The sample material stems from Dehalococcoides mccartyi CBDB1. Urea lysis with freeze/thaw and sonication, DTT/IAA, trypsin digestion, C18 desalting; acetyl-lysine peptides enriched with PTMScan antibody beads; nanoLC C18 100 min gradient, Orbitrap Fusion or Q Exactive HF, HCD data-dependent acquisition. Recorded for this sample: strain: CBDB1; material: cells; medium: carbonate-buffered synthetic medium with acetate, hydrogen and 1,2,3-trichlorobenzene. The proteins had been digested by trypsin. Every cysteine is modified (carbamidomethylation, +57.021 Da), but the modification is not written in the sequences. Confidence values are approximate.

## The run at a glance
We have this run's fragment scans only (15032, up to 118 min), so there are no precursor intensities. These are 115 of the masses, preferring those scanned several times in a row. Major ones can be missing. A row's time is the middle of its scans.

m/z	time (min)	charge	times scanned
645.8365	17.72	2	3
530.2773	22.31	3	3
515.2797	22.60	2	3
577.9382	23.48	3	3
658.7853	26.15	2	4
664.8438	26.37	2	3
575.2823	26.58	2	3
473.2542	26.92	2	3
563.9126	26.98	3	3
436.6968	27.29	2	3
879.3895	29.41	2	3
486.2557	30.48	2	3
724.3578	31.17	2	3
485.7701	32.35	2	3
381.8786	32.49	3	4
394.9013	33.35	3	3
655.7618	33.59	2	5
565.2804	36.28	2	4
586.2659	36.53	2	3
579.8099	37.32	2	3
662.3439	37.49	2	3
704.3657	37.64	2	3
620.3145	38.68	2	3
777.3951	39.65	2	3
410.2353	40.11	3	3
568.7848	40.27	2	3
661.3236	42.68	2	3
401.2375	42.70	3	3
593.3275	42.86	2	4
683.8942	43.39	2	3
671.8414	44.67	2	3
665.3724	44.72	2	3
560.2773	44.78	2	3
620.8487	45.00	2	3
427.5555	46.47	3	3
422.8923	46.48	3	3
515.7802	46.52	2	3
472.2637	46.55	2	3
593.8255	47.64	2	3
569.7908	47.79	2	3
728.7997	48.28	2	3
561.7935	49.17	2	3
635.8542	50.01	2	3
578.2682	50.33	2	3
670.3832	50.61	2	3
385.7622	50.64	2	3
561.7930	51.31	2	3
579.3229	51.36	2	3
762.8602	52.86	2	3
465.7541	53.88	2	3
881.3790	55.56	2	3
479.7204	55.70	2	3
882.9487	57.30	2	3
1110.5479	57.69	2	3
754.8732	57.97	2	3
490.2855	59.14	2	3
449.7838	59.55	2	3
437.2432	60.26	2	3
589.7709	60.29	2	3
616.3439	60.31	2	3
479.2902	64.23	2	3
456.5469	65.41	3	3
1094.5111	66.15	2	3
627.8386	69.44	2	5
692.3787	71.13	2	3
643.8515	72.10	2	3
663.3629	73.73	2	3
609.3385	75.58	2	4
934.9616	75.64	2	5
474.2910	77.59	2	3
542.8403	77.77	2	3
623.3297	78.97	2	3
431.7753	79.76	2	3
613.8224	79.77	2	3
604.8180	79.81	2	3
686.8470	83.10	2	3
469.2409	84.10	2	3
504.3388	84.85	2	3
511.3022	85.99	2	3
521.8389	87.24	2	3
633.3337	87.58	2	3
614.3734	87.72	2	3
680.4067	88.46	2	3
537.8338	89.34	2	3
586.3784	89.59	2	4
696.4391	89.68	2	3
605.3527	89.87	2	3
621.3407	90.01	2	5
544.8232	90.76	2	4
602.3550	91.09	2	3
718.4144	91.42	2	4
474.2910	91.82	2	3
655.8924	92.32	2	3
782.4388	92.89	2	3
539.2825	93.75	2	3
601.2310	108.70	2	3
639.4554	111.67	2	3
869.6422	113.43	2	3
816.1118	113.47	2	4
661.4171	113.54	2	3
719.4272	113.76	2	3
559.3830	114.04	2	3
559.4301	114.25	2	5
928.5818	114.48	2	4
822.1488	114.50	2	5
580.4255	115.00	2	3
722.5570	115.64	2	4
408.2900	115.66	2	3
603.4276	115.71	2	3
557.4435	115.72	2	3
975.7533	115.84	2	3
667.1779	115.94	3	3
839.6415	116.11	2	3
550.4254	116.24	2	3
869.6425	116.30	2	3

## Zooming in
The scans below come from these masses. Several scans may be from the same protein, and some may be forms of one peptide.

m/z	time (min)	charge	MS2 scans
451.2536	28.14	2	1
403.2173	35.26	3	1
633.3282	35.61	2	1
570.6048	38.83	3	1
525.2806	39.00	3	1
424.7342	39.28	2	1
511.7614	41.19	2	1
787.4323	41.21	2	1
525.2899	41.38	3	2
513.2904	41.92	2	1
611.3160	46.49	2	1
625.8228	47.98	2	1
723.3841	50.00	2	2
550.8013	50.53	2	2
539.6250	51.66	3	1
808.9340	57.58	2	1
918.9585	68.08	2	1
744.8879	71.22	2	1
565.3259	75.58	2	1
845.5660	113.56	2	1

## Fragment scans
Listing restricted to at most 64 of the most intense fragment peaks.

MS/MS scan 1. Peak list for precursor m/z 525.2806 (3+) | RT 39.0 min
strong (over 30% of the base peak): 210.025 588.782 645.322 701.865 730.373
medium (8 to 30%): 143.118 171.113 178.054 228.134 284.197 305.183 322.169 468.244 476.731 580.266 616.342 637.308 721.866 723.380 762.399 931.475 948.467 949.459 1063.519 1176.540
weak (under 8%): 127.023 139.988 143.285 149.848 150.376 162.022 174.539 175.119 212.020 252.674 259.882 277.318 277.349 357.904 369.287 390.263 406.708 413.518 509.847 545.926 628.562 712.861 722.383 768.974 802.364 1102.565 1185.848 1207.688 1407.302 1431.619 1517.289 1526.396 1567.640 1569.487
Interpretation: IGLLNNGEEEAKGTK as its M+1 isotope
Confidence: almost certain, 99%
Source protein: Phosphate acyltransferase (plsX, Q3ZZV6)
Peaks accounted for: 305.183 -> y3, 762.399 -> y7, 948.467 -> y9, 1176.540 -> y11, 588.782 -> y11 2+, 645.322 -> y12 2+, 701.865 -> y13 2+, 468.244 -> y13 3+, 730.373 -> y14 2+, 171.113 -> b2, 284.197 -> b3, 580.266 -> y11-NH3 2+, 721.866 -> y14-NH3 2+, 143.118 -> a2, 228.134 -> internal LN

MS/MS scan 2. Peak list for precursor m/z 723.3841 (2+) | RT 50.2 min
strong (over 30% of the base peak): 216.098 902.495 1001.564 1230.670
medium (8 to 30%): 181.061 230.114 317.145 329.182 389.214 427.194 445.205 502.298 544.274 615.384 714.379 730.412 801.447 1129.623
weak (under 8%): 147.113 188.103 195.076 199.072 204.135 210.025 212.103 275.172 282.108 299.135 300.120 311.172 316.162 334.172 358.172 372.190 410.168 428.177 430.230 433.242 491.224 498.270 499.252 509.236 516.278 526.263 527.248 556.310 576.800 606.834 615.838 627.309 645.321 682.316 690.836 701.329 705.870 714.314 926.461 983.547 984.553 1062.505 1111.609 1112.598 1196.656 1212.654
Interpretation: SQTQVTADIINAGK
Confidence: almost certain, 99%
Source protein: D-3-phosphoglycerate dehydrogenase (serA, A0A916KM34)
Peaks accounted for: 147.113 -> y1, 204.135 -> y2, 275.172 -> y3, 389.214 -> y4, 502.298 -> y5, 615.384 -> y6, 730.412 -> y7, 801.447 -> y8, 902.495 -> y9, 1001.564 -> y10, 1129.623 -> y11, 1230.670 -> y12, 615.838 -> y12 2+, 216.098 -> b2, 317.145 -> b3, 445.205 -> b4, 544.274 -> b5, 645.321 -> b6, 372.190 -> y4-NH3, 983.547 -> y10-H2O, 1111.609 -> y11-H2O, 1112.598 -> y11-NH3, 556.310 -> y11-H2O 2+, 1212.654 -> y12-H2O, 606.834 -> y12-H2O 2+, 199.072 -> b2-NH3, 299.135 -> b3-H2O, 300.120 -> b3-NH3, 427.194 -> b4-H2O, 428.177 -> b4-NH3, 526.263 -> b5-H2O, 527.248 -> b5-NH3, 627.309 -> b6-H2O, 926.461 -> b9-H2O, 188.103 -> a2, 516.278 -> a5, 714.379 -> precursor-H2O 2+, 212.103 -> internal QT-H2O, 230.114 -> internal QT, 311.172 -> internal TQV-H2O, 329.182 -> internal TQV, 358.172 -> internal QTQ, 430.230 -> internal TQVT

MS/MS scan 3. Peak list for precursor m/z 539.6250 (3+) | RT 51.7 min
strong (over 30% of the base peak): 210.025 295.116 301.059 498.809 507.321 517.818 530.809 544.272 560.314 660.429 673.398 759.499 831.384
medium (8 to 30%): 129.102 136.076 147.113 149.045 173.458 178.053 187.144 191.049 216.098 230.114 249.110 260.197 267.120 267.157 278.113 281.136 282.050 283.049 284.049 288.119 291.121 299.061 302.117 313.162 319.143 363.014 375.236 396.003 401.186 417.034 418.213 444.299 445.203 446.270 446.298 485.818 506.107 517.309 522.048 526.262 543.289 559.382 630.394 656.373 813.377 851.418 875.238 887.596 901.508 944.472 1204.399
Compared with scan 2, the neutral mass is about 171.10 Da heavier. Recurring here: that scan's b2, b4, b5 and y1. Moved by the same mass: that scan's y2 to 375.236 (y3 here), y3 to 446.270 (y4 here), y4 to 560.314 (y5 here), y5 to 673.398 (y6 here), y7 to 901.508 (y8 here).
Interpretation: SQTQVTADIINAGK[Carbamyl]K
Confidence: highly likely, 90%
Source protein: D-3-phosphoglycerate dehydrogenase (serA, A0A916KM34)
Peaks accounted for: 147.113 -> y1, 375.236 -> y3, 446.270 -> y4, 560.314 -> y5, 673.398 -> y6, 901.508 -> y8, 216.098 -> b2, 445.203 -> b4, 544.272 -> b5, 831.384 -> b8, 944.472 -> b9, 129.102 -> y1-H2O, 543.289 -> y5-NH3, 656.373 -> y6-NH3, 526.262 -> b5-H2O, 813.377 -> b8-H2O, 288.119 -> internal TAD

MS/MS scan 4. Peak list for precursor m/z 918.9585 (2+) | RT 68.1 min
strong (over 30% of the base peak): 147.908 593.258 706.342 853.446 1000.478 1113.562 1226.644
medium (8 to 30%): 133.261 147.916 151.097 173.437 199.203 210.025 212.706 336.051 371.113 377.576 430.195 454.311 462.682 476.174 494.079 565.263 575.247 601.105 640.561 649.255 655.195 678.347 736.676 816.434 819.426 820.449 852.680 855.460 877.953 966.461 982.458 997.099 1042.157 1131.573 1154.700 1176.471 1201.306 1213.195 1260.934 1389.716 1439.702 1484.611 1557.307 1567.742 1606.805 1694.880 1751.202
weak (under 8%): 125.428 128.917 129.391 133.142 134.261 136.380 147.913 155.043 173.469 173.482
Interpretation: none found

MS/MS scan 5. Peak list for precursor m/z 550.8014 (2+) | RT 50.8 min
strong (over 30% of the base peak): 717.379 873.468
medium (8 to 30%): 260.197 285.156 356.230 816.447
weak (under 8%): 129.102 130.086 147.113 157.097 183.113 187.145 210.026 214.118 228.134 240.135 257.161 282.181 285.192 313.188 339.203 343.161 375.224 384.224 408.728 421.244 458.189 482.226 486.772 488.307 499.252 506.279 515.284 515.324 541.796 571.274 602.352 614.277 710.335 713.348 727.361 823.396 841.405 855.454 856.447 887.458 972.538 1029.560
Interpretation: AGVGVDNIDLK
Confidence: almost certain, 99%
Source protein: D-3-phosphoglycerate dehydrogenase (serA, A0A916KM34)
Peaks accounted for: 147.113 -> y1, 260.197 -> y2, 375.224 -> y3, 488.307 -> y4, 602.352 -> y5, 717.379 -> y6, 816.447 -> y7, 408.728 -> y7 2+, 873.468 -> y8, 972.538 -> y9, 486.772 -> y9 2+, 1029.560 -> y10, 515.284 -> y10 2+, 228.134 -> b3, 285.156 -> b4, 384.224 -> b5, 499.252 -> b6, 841.405 -> b9, 129.102 -> y1-H2O, 130.086 -> y1-NH3, 855.454 -> y8-H2O, 856.447 -> y8-NH3, 506.279 -> y10-H2O 2+, 823.396 -> b9-H2O, 257.161 -> a4, 356.230 -> a5, 541.796 -> precursor-H2O 2+, 157.097 -> internal GV, 214.118 -> internal GVG, 313.188 -> internal GVGV, 343.161 -> internal DNI, 458.189 -> internal DNID

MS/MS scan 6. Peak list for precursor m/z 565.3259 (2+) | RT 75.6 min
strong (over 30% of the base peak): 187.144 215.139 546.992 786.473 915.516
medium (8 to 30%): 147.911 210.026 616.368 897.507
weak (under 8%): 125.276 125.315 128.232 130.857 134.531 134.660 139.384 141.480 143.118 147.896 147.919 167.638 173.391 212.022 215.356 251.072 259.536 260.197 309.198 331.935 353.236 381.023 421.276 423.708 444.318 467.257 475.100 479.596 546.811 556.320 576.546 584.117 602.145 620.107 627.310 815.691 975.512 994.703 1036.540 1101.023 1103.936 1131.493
Interpretation: TLEGLGDALLK
Confidence: more likely than not, 75%
Source protein: Phosphate acyltransferase (plsX, Q3ZZV6), if the peptide is right
Peaks accounted for: 260.197 -> y2, 444.318 -> y4, 616.368 -> y6, 786.473 -> y8, 915.516 -> y9, 215.139 -> b2, 897.507 -> y9-H2O, 187.144 -> a2, 556.320 -> precursor-H2O 2+

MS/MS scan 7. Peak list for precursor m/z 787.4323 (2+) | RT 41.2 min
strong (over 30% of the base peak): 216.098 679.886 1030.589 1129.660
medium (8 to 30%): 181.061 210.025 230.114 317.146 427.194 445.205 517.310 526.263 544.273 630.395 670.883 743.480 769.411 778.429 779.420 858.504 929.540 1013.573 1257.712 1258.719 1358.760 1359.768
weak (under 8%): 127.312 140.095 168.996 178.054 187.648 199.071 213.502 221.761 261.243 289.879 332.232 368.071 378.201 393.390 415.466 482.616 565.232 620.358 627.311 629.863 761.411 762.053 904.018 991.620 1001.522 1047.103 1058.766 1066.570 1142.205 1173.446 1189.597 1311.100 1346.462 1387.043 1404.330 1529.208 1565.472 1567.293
Against scan 3, this peptide measures about 43.00 Da lighter. Recurring here: that scan's b2, b4 and b5. Shifted by that mass: that scan's y3 to 332.232, y5 to 517.310, y6 to 630.395, y8 to 858.504.
Interpretation: SQTQVTADIINAGKK
Confidence: almost certain, 99%
Source protein: D-3-phosphoglycerate dehydrogenase (serA, A0A916KM34)
Peaks accounted for: 332.232 -> y3, 517.310 -> y5, 630.395 -> y6, 743.480 -> y7, 858.504 -> y8, 929.540 -> y9, 1030.589 -> y10, 1129.660 -> y11, 1257.712 -> y12, 1358.760 -> y13, 679.886 -> y13 2+, 216.098 -> b2, 317.146 -> b3, 445.205 -> b4, 544.273 -> b5, 1013.573 -> y10-NH3, 620.358 -> y12-H2O 2+, 670.883 -> y13-H2O 2+, 199.071 -> b2-NH3, 427.194 -> b4-H2O, 526.263 -> b5-H2O, 627.311 -> b6-H2O, 778.429 -> precursor-H2O 2+, 230.114 -> internal QT, 1258.719 -> y12 iso1, 1359.768 -> y13 iso1

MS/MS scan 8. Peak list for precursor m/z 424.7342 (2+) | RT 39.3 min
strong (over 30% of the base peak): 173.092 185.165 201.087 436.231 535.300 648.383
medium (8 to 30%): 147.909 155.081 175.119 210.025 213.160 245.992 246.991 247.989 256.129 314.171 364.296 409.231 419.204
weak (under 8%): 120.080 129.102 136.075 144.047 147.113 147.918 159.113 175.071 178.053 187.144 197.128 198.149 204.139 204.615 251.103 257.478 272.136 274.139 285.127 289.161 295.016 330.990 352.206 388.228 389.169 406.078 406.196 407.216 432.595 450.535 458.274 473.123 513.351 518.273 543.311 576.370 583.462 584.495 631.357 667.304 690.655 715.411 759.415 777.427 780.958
Interpretation: AELVFNR
Confidence: almost certain, 99%
Source protein: Glycerol-3-phosphate acyltransferase 4 (plsY4, Q3ZW79)
Peaks accounted for: 175.119 -> y1, 289.161 -> y2, 436.231 -> y3, 535.300 -> y4, 648.383 -> y5, 777.427 -> y6, 201.087 -> b2, 314.171 -> b3, 272.136 -> y2-NH3, 419.204 -> y3-NH3, 518.273 -> y4-NH3, 631.357 -> y5-NH3, 759.415 -> y6-H2O, 173.092 -> a2, 185.165 -> internal LV-CO, 213.160 -> internal LV, 120.080 -> F immonium

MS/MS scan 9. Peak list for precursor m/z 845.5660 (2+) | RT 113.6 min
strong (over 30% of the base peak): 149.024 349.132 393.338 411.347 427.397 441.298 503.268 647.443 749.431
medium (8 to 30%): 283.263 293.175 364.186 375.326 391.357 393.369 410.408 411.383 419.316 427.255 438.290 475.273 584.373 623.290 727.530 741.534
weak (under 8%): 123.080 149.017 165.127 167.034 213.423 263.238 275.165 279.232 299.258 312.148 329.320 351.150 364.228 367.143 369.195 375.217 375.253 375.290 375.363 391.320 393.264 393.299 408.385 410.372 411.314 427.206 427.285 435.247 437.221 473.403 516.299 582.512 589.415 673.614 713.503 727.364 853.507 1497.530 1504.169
Interpretation: none found

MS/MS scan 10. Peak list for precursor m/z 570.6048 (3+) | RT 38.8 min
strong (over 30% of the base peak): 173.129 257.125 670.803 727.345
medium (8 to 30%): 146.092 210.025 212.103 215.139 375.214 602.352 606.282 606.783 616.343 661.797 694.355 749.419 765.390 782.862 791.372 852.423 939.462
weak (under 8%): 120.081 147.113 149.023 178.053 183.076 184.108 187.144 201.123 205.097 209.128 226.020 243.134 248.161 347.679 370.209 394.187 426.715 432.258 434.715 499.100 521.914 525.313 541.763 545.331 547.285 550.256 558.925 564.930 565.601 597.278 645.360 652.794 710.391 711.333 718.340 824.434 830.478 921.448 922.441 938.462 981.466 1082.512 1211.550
Interpretation: unknown

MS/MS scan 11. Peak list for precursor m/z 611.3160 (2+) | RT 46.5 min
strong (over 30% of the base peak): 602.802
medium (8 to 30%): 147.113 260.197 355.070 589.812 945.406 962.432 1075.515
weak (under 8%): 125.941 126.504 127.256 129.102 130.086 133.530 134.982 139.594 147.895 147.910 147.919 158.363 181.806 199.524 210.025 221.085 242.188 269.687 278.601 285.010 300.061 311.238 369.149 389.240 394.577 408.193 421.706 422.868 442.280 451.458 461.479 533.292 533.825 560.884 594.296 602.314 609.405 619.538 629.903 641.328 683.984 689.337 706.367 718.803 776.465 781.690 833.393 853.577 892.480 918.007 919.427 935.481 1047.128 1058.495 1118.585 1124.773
Interpretation: [Carbamyl]-RNEFVGSELK
Confidence: less likely, 30%
Source protein: D-3-phosphoglycerate dehydrogenase (serA, A0A916KM34), if the peptide is right
Peaks accounted for: 147.113 -> y1, 260.197 -> y2, 389.240 -> y3, 533.292 -> y5, 689.337 -> b5, 833.393 -> b7, 962.432 -> b8, 1075.515 -> b9, 129.102 -> y1-H2O, 130.086 -> y1-NH3, 242.188 -> y2-H2O, 408.193 -> b7-H2O 2+, 945.406 -> b8-NH3, 1058.495 -> b9-NH3, 602.314 -> precursor-H2O 2+, 602.802 -> precursor-NH3 2+

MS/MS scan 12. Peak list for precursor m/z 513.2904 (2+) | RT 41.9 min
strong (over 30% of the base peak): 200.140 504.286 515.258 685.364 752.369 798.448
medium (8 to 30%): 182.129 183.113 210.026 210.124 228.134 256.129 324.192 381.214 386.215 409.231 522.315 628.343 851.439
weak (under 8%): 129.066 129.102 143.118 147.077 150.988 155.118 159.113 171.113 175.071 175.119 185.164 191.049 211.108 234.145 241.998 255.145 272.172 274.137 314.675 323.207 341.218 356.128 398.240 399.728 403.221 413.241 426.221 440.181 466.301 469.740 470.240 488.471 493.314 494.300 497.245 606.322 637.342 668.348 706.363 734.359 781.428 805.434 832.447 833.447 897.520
Interpretation: QVLGLENPR
Confidence: almost certain, 99%
Source protein: Phosphate acyltransferase (plsX, Q3ZZV6)
Peaks accounted for: 175.119 -> y1, 272.172 -> y2, 386.215 -> y3, 515.258 -> y4, 628.343 -> y5, 314.675 -> y5 2+, 685.364 -> y6, 798.448 -> y7, 399.728 -> y7 2+, 897.520 -> y8, 228.134 -> b2, 341.218 -> b3, 398.240 -> b4, 255.145 -> y2-NH3, 497.245 -> y4-H2O, 781.428 -> y7-NH3, 210.124 -> b2-H2O, 211.108 -> b2-NH3, 323.207 -> b3-H2O, 324.192 -> b3-NH3, 381.214 -> b4-NH3, 493.314 -> b5-H2O, 494.300 -> b5-NH3, 833.447 -> b8-H2O, 200.140 -> a2, 504.286 -> precursor-H2O 2+, 143.118 -> internal LG-CO, 171.113 -> internal LG, 413.241 -> internal LGLE

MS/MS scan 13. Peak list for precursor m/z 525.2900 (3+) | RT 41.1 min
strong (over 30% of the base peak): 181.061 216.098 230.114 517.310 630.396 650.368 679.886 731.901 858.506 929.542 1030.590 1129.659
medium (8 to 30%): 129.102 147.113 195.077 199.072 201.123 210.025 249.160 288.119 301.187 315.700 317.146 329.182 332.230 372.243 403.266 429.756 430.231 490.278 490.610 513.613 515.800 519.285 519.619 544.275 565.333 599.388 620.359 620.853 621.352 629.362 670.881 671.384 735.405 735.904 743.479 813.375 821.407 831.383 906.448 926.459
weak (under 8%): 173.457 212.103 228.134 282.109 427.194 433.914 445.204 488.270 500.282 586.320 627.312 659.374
Same neutral mass as scan 7, at another charge and at about the same time. Shared peaks include that scan's y5, y6, y7, y8, y9, y10, y11 and y13 2+.
Interpretation: SQTQVTADIINAGKK
Confidence: almost certain, 99%
Source protein: D-3-phosphoglycerate dehydrogenase (serA, A0A916KM34)
Peaks accounted for: 147.113 -> y1, 332.230 -> y3, 403.266 -> y4, 517.310 -> y5, 630.396 -> y6, 315.700 -> y6 2+, 743.479 -> y7, 372.243 -> y7 2+, 858.506 -> y8, 429.756 -> y8 2+, 929.542 -> y9, 1030.590 -> y10, 515.800 -> y10 2+, 1129.659 -> y11, 565.333 -> y11 2+, 629.362 -> y12 2+, 679.886 -> y13 2+, 216.098 -> b2, 317.146 -> b3, 445.204 -> b4, 544.275 -> b5, 831.383 -> b8, 129.102 -> y1-H2O, 500.282 -> y5-NH3, 620.359 -> y12-H2O 2+, 620.853 -> y12-NH3 2+, 670.881 -> y13-H2O 2+, 735.405 -> y14-NH3 2+, 199.072 -> b2-NH3, 427.194 -> b4-H2O, 627.312 -> b6-H2O, 813.375 -> b8-H2O, 926.459 -> b9-H2O, 519.285 -> precursor-H2O 3+, 519.619 -> precursor-NH3 3+, 201.123 -> internal VT, 212.103 -> internal QT-H2O, 228.134 -> internal QV, 230.114 -> internal QT, 288.119 -> internal TAD, 329.182 -> internal TQV, 430.231 -> internal TQVT, 621.352 -> y12-NH3 2+ iso1, 671.384 -> y13-H2O 2+ iso1, 735.904 -> y14-NH3 2+ iso1

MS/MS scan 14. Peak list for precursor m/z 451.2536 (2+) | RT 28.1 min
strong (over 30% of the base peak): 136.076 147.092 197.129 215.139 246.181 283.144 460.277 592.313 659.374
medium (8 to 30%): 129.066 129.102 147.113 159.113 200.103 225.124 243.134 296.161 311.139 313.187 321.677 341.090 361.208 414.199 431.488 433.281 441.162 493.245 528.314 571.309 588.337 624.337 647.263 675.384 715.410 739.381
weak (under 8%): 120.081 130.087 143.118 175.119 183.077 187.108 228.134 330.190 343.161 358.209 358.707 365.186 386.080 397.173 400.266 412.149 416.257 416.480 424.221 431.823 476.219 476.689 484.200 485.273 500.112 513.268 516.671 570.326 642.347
Interpretation: EIAQVDVK
Confidence: almost certain, 99%
Source protein: D-3-phosphoglycerate dehydrogenase (serA, A0A916KM34)
Peaks accounted for: 147.113 -> y1, 246.181 -> y2, 361.208 -> y3, 460.277 -> y4, 588.337 -> y5, 659.374 -> y6, 330.190 -> y6 2+, 243.134 -> b2, 129.102 -> y1-H2O, 130.087 -> y1-NH3, 570.326 -> y5-H2O, 571.309 -> y5-NH3, 642.347 -> y6-NH3, 321.677 -> y6-NH3 2+, 225.124 -> b2-H2O, 296.161 -> b3-H2O, 424.221 -> b4-H2O, 215.139 -> a2, 200.103 -> internal AQ, 228.134 -> internal QV, 313.187 -> internal IAQ, 343.161 -> internal QVD, 414.199 -> internal AQVD

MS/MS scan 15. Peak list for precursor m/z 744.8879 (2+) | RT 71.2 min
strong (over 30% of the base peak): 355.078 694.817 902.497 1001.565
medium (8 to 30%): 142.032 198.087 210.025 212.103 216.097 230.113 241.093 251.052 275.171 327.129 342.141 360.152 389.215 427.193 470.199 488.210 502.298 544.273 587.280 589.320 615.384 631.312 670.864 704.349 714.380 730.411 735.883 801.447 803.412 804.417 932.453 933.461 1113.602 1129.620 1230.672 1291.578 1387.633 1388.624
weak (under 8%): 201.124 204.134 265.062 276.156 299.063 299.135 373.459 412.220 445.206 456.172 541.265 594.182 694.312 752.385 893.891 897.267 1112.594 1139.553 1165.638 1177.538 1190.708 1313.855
Relative to scan 2, the neutral mass is about 43.01 Da heavier. The peaks in common include that scan's y5, y6, y7, y8, y9, y10, y11 and y12. Shifted by that mass: that scan's b3 to 360.152, b4 to 488.210, b5 to 587.280.
Interpretation: [Carbamyl]-SQTQVTADIINAGK
Confidence: highly likely, 90%
Source protein: D-3-phosphoglycerate dehydrogenase (serA, A0A916KM34)
Peaks accounted for: 204.134 -> y2, 275.171 -> y3, 389.215 -> y4, 502.298 -> y5, 615.384 -> y6, 730.411 -> y7, 801.447 -> y8, 902.497 -> y9, 1001.565 -> y10, 1129.620 -> y11, 1230.672 -> y12, 360.152 -> b3, 488.210 -> b4, 587.280 -> b5, 1112.594 -> y11-NH3, 670.864 -> y13-H2O 2+, 241.093 -> b2-H2O, 342.141 -> b3-H2O, 470.199 -> b4-H2O, 735.883 -> precursor-H2O 2+, 201.124 -> internal VT, 212.103 -> internal QT-H2O, 230.113 -> internal QT

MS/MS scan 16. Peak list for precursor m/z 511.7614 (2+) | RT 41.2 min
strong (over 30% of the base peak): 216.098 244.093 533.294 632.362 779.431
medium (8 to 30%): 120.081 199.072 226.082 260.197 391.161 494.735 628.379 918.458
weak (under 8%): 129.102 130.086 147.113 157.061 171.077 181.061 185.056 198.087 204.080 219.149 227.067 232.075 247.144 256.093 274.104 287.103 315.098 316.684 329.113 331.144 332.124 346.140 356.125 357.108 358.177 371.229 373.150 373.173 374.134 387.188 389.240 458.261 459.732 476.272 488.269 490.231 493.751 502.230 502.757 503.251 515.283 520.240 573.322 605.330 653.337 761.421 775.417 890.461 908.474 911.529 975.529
Interpretation: NEFVGSELK
Confidence: almost certain, 99%
Source protein: D-3-phosphoglycerate dehydrogenase (serA, A0A916KM34)
Peaks accounted for: 147.113 -> y1, 260.197 -> y2, 389.240 -> y3, 476.272 -> y4, 533.294 -> y5, 632.362 -> y6, 316.684 -> y6 2+, 779.431 -> y7, 908.474 -> y8, 244.093 -> b2, 391.161 -> b3, 490.231 -> b4, 129.102 -> y1-H2O, 130.086 -> y1-NH3, 371.229 -> y3-H2O, 458.261 -> y4-H2O, 515.283 -> y5-H2O, 761.421 -> y7-H2O, 890.461 -> y8-H2O, 226.082 -> b2-H2O, 227.067 -> b2-NH3, 373.150 -> b3-H2O, 374.134 -> b3-NH3, 216.098 -> a2, 502.757 -> precursor-H2O 2+, 503.251 -> precursor-NH3 2+, 219.149 -> internal FV-CO, 247.144 -> internal FV, 256.093 -> internal GSE-H2O, 274.104 -> internal GSE, 373.173 -> internal VGSE, 387.188 -> internal GSEL, 120.081 -> F immonium

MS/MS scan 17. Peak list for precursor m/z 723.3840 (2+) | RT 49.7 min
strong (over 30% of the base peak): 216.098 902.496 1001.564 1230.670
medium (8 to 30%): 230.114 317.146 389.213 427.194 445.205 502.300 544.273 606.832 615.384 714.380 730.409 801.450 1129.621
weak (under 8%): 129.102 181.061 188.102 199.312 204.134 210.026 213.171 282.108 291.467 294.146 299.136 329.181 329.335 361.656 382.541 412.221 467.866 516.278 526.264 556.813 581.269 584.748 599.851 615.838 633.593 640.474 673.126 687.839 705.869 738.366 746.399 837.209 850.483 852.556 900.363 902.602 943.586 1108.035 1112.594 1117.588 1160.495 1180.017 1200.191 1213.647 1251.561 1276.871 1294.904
Same precursor as scan 2. Recurring here: scan 2's y6, y7, y8, y9, y10, y11, y12 and y12 2+.
Interpretation: SQTQVTADIINAGK
Confidence: almost certain, 99%
Source protein: D-3-phosphoglycerate dehydrogenase (serA, A0A916KM34)
Peaks accounted for: 204.134 -> y2, 389.213 -> y4, 502.300 -> y5, 615.384 -> y6, 730.409 -> y7, 801.450 -> y8, 902.496 -> y9, 1001.564 -> y10, 1129.621 -> y11, 1230.670 -> y12, 615.838 -> y12 2+, 216.098 -> b2, 317.146 -> b3, 445.205 -> b4, 544.273 -> b5, 129.102 -> y1-H2O, 1112.594 -> y11-NH3, 1213.647 -> y12-NH3, 606.832 -> y12-H2O 2+, 299.136 -> b3-H2O, 427.194 -> b4-H2O, 526.264 -> b5-H2O, 188.102 -> a2, 516.278 -> a5, 714.380 -> precursor-H2O 2+, 230.114 -> internal QT, 329.181 -> internal TQV

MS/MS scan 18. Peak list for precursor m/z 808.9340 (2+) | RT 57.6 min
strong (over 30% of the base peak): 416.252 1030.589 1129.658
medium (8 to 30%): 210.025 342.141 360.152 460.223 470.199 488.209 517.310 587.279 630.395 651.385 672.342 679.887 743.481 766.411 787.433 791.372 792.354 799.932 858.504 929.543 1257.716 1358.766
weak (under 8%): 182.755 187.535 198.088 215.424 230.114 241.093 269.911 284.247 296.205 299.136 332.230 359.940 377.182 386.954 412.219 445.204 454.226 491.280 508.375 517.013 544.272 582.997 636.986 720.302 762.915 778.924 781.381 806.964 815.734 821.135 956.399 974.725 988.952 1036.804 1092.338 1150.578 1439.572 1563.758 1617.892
Against scan 7, this peptide measures about 43.00 Da heavier. Shared peaks include scan 7's y7, y8, y9, y10, y11, y12, y13 and y13 2+. Shifted by that mass: scan 7's b3 to 360.152, b4 to 488.209, b5 to 587.279.
Interpretation: [Carbamyl]-SQTQVTADIINAGKK
Confidence: highly likely, 90%
Source protein: D-3-phosphoglycerate dehydrogenase (serA, A0A916KM34)
Peaks accounted for: 332.230 -> y3, 517.310 -> y5, 630.395 -> y6, 743.481 -> y7, 858.504 -> y8, 929.543 -> y9, 1030.589 -> y10, 1129.658 -> y11, 1257.716 -> y12, 1358.766 -> y13, 679.887 -> y13 2+, 360.152 -> b3, 488.209 -> b4, 587.279 -> b5, 241.093 -> b2-H2O, 342.141 -> b3-H2O, 470.199 -> b4-H2O, 799.932 -> precursor-H2O 2+, 230.114 -> internal QT

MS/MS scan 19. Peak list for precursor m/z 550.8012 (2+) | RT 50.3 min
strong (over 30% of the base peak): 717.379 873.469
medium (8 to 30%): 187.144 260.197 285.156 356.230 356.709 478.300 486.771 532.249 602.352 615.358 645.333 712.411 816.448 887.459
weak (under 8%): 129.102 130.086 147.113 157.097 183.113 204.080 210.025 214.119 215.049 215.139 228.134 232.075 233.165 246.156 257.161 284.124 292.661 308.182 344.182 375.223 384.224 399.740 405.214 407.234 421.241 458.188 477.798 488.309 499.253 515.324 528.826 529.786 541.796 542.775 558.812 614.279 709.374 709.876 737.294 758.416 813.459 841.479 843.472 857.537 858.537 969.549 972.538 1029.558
Same precursor as scan 5. The peaks in common include scan 5's y4, y5, y6, y7, y8, y9, y9 2+ and y10.
Interpretation: AGVGVDNIDLK
Confidence: almost certain, 99%
Source protein: D-3-phosphoglycerate dehydrogenase (serA, A0A916KM34)
Peaks accounted for: 147.113 -> y1, 260.197 -> y2, 375.223 -> y3, 488.309 -> y4, 602.352 -> y5, 717.379 -> y6, 816.448 -> y7, 873.469 -> y8, 972.538 -> y9, 486.771 -> y9 2+, 1029.558 -> y10, 228.134 -> b3, 285.156 -> b4, 384.224 -> b5, 499.253 -> b6, 129.102 -> y1-H2O, 130.086 -> y1-NH3, 257.161 -> a4, 356.230 -> a5, 541.796 -> precursor-H2O 2+, 157.097 -> internal GV, 214.119 -> internal GVG, 458.188 -> internal DNID
Apparently also in the isolation window: TIELLGNDAR [z=2] - 215.139 -> b2, 246.156 -> y2, 344.182 -> b3, 532.249 -> y5, 645.333 -> y6, 758.416 -> y7, 887.459 -> y8

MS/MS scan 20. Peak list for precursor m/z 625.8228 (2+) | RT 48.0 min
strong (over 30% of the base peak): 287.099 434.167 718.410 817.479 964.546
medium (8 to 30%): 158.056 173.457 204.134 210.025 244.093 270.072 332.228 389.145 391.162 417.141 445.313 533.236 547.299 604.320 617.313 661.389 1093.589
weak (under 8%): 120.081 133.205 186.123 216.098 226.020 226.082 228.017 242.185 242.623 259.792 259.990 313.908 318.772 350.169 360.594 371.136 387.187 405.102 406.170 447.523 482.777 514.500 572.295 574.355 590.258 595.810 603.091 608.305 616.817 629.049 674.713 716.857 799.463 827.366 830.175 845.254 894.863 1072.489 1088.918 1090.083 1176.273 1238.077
Interpretation: [Carbamyl]-NEFVGSELKGK
Confidence: highly likely, 85%
Source protein: D-3-phosphoglycerate dehydrogenase (serA, A0A916KM34)
Peaks accounted for: 204.134 -> y2, 332.228 -> y3, 445.313 -> y4, 574.355 -> y5, 661.389 -> y6, 718.410 -> y7, 817.479 -> y8, 964.546 -> y9, 482.777 -> y9 2+, 1093.589 -> y10, 547.299 -> y10 2+, 158.056 -> b1, 287.099 -> b2, 434.167 -> b3, 533.236 -> b4, 590.258 -> b5, 186.123 -> y2-H2O, 799.463 -> y8-H2O, 270.072 -> b2-NH3, 417.141 -> b3-NH3, 406.170 -> a3, 616.817 -> precursor-H2O 2+, 617.313 -> precursor-NH3 2+, 242.185 -> internal LK, 387.187 -> internal GSEL, 120.081 -> F immonium

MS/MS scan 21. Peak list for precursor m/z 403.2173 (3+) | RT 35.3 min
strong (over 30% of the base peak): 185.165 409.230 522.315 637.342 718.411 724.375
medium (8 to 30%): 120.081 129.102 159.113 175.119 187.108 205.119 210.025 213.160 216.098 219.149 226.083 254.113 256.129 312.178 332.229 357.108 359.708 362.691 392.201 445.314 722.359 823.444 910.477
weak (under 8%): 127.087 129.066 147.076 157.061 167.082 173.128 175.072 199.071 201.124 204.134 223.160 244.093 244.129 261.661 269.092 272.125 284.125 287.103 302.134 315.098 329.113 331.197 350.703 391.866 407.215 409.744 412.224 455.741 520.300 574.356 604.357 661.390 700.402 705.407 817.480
Compared with scan 20, the neutral mass is about 43.00 Da lighter. Recurring here: scan 20's y2, y3, y4, y5, y6, y7 and y8. Shifted by that mass: that scan's b2 to 244.093.
Interpretation: NEFVGSELKGK
Confidence: almost certain, 99%
Source protein: D-3-phosphoglycerate dehydrogenase (serA, A0A916KM34)
Peaks accounted for: 204.134 -> y2, 332.229 -> y3, 445.314 -> y4, 223.160 -> y4 2+, 574.356 -> y5, 661.390 -> y6, 331.197 -> y6 2+, 718.411 -> y7, 359.708 -> y7 2+, 817.480 -> y8, 244.093 -> b2, 129.102 -> y1-H2O, 187.108 -> y2-NH3, 700.402 -> y7-H2O, 350.703 -> y7-H2O 2+, 226.083 -> b2-H2O, 216.098 -> a2, 244.129 -> internal VGS, 120.081 -> F immonium

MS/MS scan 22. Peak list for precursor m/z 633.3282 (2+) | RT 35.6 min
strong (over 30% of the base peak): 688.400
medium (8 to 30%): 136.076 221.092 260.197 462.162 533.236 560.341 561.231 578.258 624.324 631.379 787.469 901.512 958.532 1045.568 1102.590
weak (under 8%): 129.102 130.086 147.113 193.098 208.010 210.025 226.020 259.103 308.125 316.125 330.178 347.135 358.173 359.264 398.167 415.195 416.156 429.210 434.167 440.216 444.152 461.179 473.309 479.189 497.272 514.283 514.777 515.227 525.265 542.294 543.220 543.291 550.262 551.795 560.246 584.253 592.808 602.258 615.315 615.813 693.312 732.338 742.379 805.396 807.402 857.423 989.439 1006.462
Interpretation: YGSGNVGASNVIK
Confidence: almost certain, 99%
Source protein: Glycerol-3-phosphate acyltransferase 4 (plsY4, Q3ZW79)
Peaks accounted for: 147.113 -> y1, 260.197 -> y2, 359.264 -> y3, 473.309 -> y4, 560.341 -> y5, 631.379 -> y6, 688.400 -> y7, 787.469 -> y8, 901.512 -> y9, 958.532 -> y10, 1045.568 -> y11, 1102.590 -> y12, 551.795 -> y12 2+, 221.092 -> b2, 308.125 -> b3, 479.189 -> b5, 578.258 -> b6, 1006.462 -> b11, 129.102 -> y1-H2O, 130.086 -> y1-NH3, 514.283 -> y11-H2O 2+, 514.777 -> y11-NH3 2+, 347.135 -> b4-H2O, 461.179 -> b5-H2O, 462.162 -> b5-NH3, 560.246 -> b6-H2O, 561.231 -> b6-NH3, 989.439 -> b11-NH3, 193.098 -> a2, 550.262 -> a6, 624.324 -> precursor-H2O 2+, 259.103 -> internal SGN, 316.125 -> internal GSGN, 358.173 -> internal SGNV, 136.076 -> Y immonium

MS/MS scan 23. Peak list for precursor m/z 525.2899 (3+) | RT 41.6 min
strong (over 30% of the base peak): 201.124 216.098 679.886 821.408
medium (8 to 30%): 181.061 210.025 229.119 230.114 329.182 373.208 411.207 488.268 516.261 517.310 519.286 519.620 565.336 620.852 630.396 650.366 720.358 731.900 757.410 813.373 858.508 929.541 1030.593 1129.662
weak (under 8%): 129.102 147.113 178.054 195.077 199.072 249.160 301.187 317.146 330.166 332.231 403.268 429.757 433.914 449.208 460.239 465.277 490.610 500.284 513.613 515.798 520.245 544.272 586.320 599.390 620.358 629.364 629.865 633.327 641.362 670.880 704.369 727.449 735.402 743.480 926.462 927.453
The same precursor as scan 13. The peaks in common include scan 13's y8 2+, y9, y10, y10 2+, y11, y11 2+, y12 2+ and y13 2+.
Interpretation: SQTQVTADIINAGKK
Confidence: almost certain, 99%
Source protein: D-3-phosphoglycerate dehydrogenase (serA, A0A916KM34)
Peaks accounted for: 147.113 -> y1, 332.231 -> y3, 403.268 -> y4, 517.310 -> y5, 630.396 -> y6, 743.480 -> y7, 858.508 -> y8, 429.757 -> y8 2+, 929.541 -> y9, 465.277 -> y9 2+, 1030.593 -> y10, 515.798 -> y10 2+, 1129.662 -> y11, 565.336 -> y11 2+, 629.364 -> y12 2+, 679.886 -> y13 2+, 216.098 -> b2, 317.146 -> b3, 544.272 -> b5, 129.102 -> y1-H2O, 500.284 -> y5-NH3, 620.358 -> y12-H2O 2+, 620.852 -> y12-NH3 2+, 670.880 -> y13-H2O 2+, 735.402 -> y14-NH3 2+, 199.072 -> b2-NH3, 813.373 -> b8-H2O, 926.462 -> b9-H2O, 927.453 -> b9-NH3, 519.286 -> precursor-H2O 3+, 519.620 -> precursor-NH3 3+, 201.124 -> internal VT, 229.119 -> internal DI, 230.114 -> internal QT, 329.182 -> internal TQV, 629.865 -> y12 2+ iso1

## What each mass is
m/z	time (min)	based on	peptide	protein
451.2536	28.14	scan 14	EIAQVDVK	serA
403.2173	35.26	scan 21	NEFVGSELKGK	serA
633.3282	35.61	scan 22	YGSGNVGASNVIK	plsY4
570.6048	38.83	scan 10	unlabelled	-
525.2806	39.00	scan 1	IGLLNNGEEEAKGTK as its M+1 isotope	plsX
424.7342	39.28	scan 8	AELVFNR	plsY4
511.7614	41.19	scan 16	NEFVGSELK	serA
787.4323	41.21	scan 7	SQTQVTADIINAGKK	serA
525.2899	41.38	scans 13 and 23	SQTQVTADIINAGKK	serA
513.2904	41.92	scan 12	QVLGLENPR	plsX
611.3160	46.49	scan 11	[Carbamyl]-RNEFVGSELK (only a guess)	serA, if the peptide is right
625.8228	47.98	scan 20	[Carbamyl]-NEFVGSELKGK	serA
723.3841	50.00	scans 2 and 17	SQTQVTADIINAGK	serA
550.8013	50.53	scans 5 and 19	AGVGVDNIDLK	serA
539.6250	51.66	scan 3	SQTQVTADIINAGK[Carbamyl]K	serA
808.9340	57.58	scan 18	[Carbamyl]-SQTQVTADIINAGKK	serA
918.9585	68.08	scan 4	unlabelled	-
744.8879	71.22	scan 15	[Carbamyl]-SQTQVTADIINAGK	serA
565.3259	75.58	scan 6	TLEGLGDALLK (uncertain)	plsX, if the peptide is right
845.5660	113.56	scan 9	unlabelled	-

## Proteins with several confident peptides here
- Scans 1 and 12: 2 peptides of Phosphate acyltransferase (plsX, Q3ZZV6). These scans cover residues 165-188 of its 347 residues. Scan 6 may belong here too.
- Scans 2, 3, 5, 7, 13, 14, 15, 16, 17, 18, 19, 20, 21 and 23: 6 peptides of D-3-phosphoglycerate dehydrogenase (serA, A0A916KM34). These scans cover residues 20-27, 49-63, 70-80 and 130-140 of its 526 residues. Scan 11 may belong here too.
- Scans 8 and 22: 2 peptides of Glycerol-3-phosphate acyltransferase 4 (plsY4, Q3ZW79). These scans cover residues 36-48 and 199-205 of its 232 residues.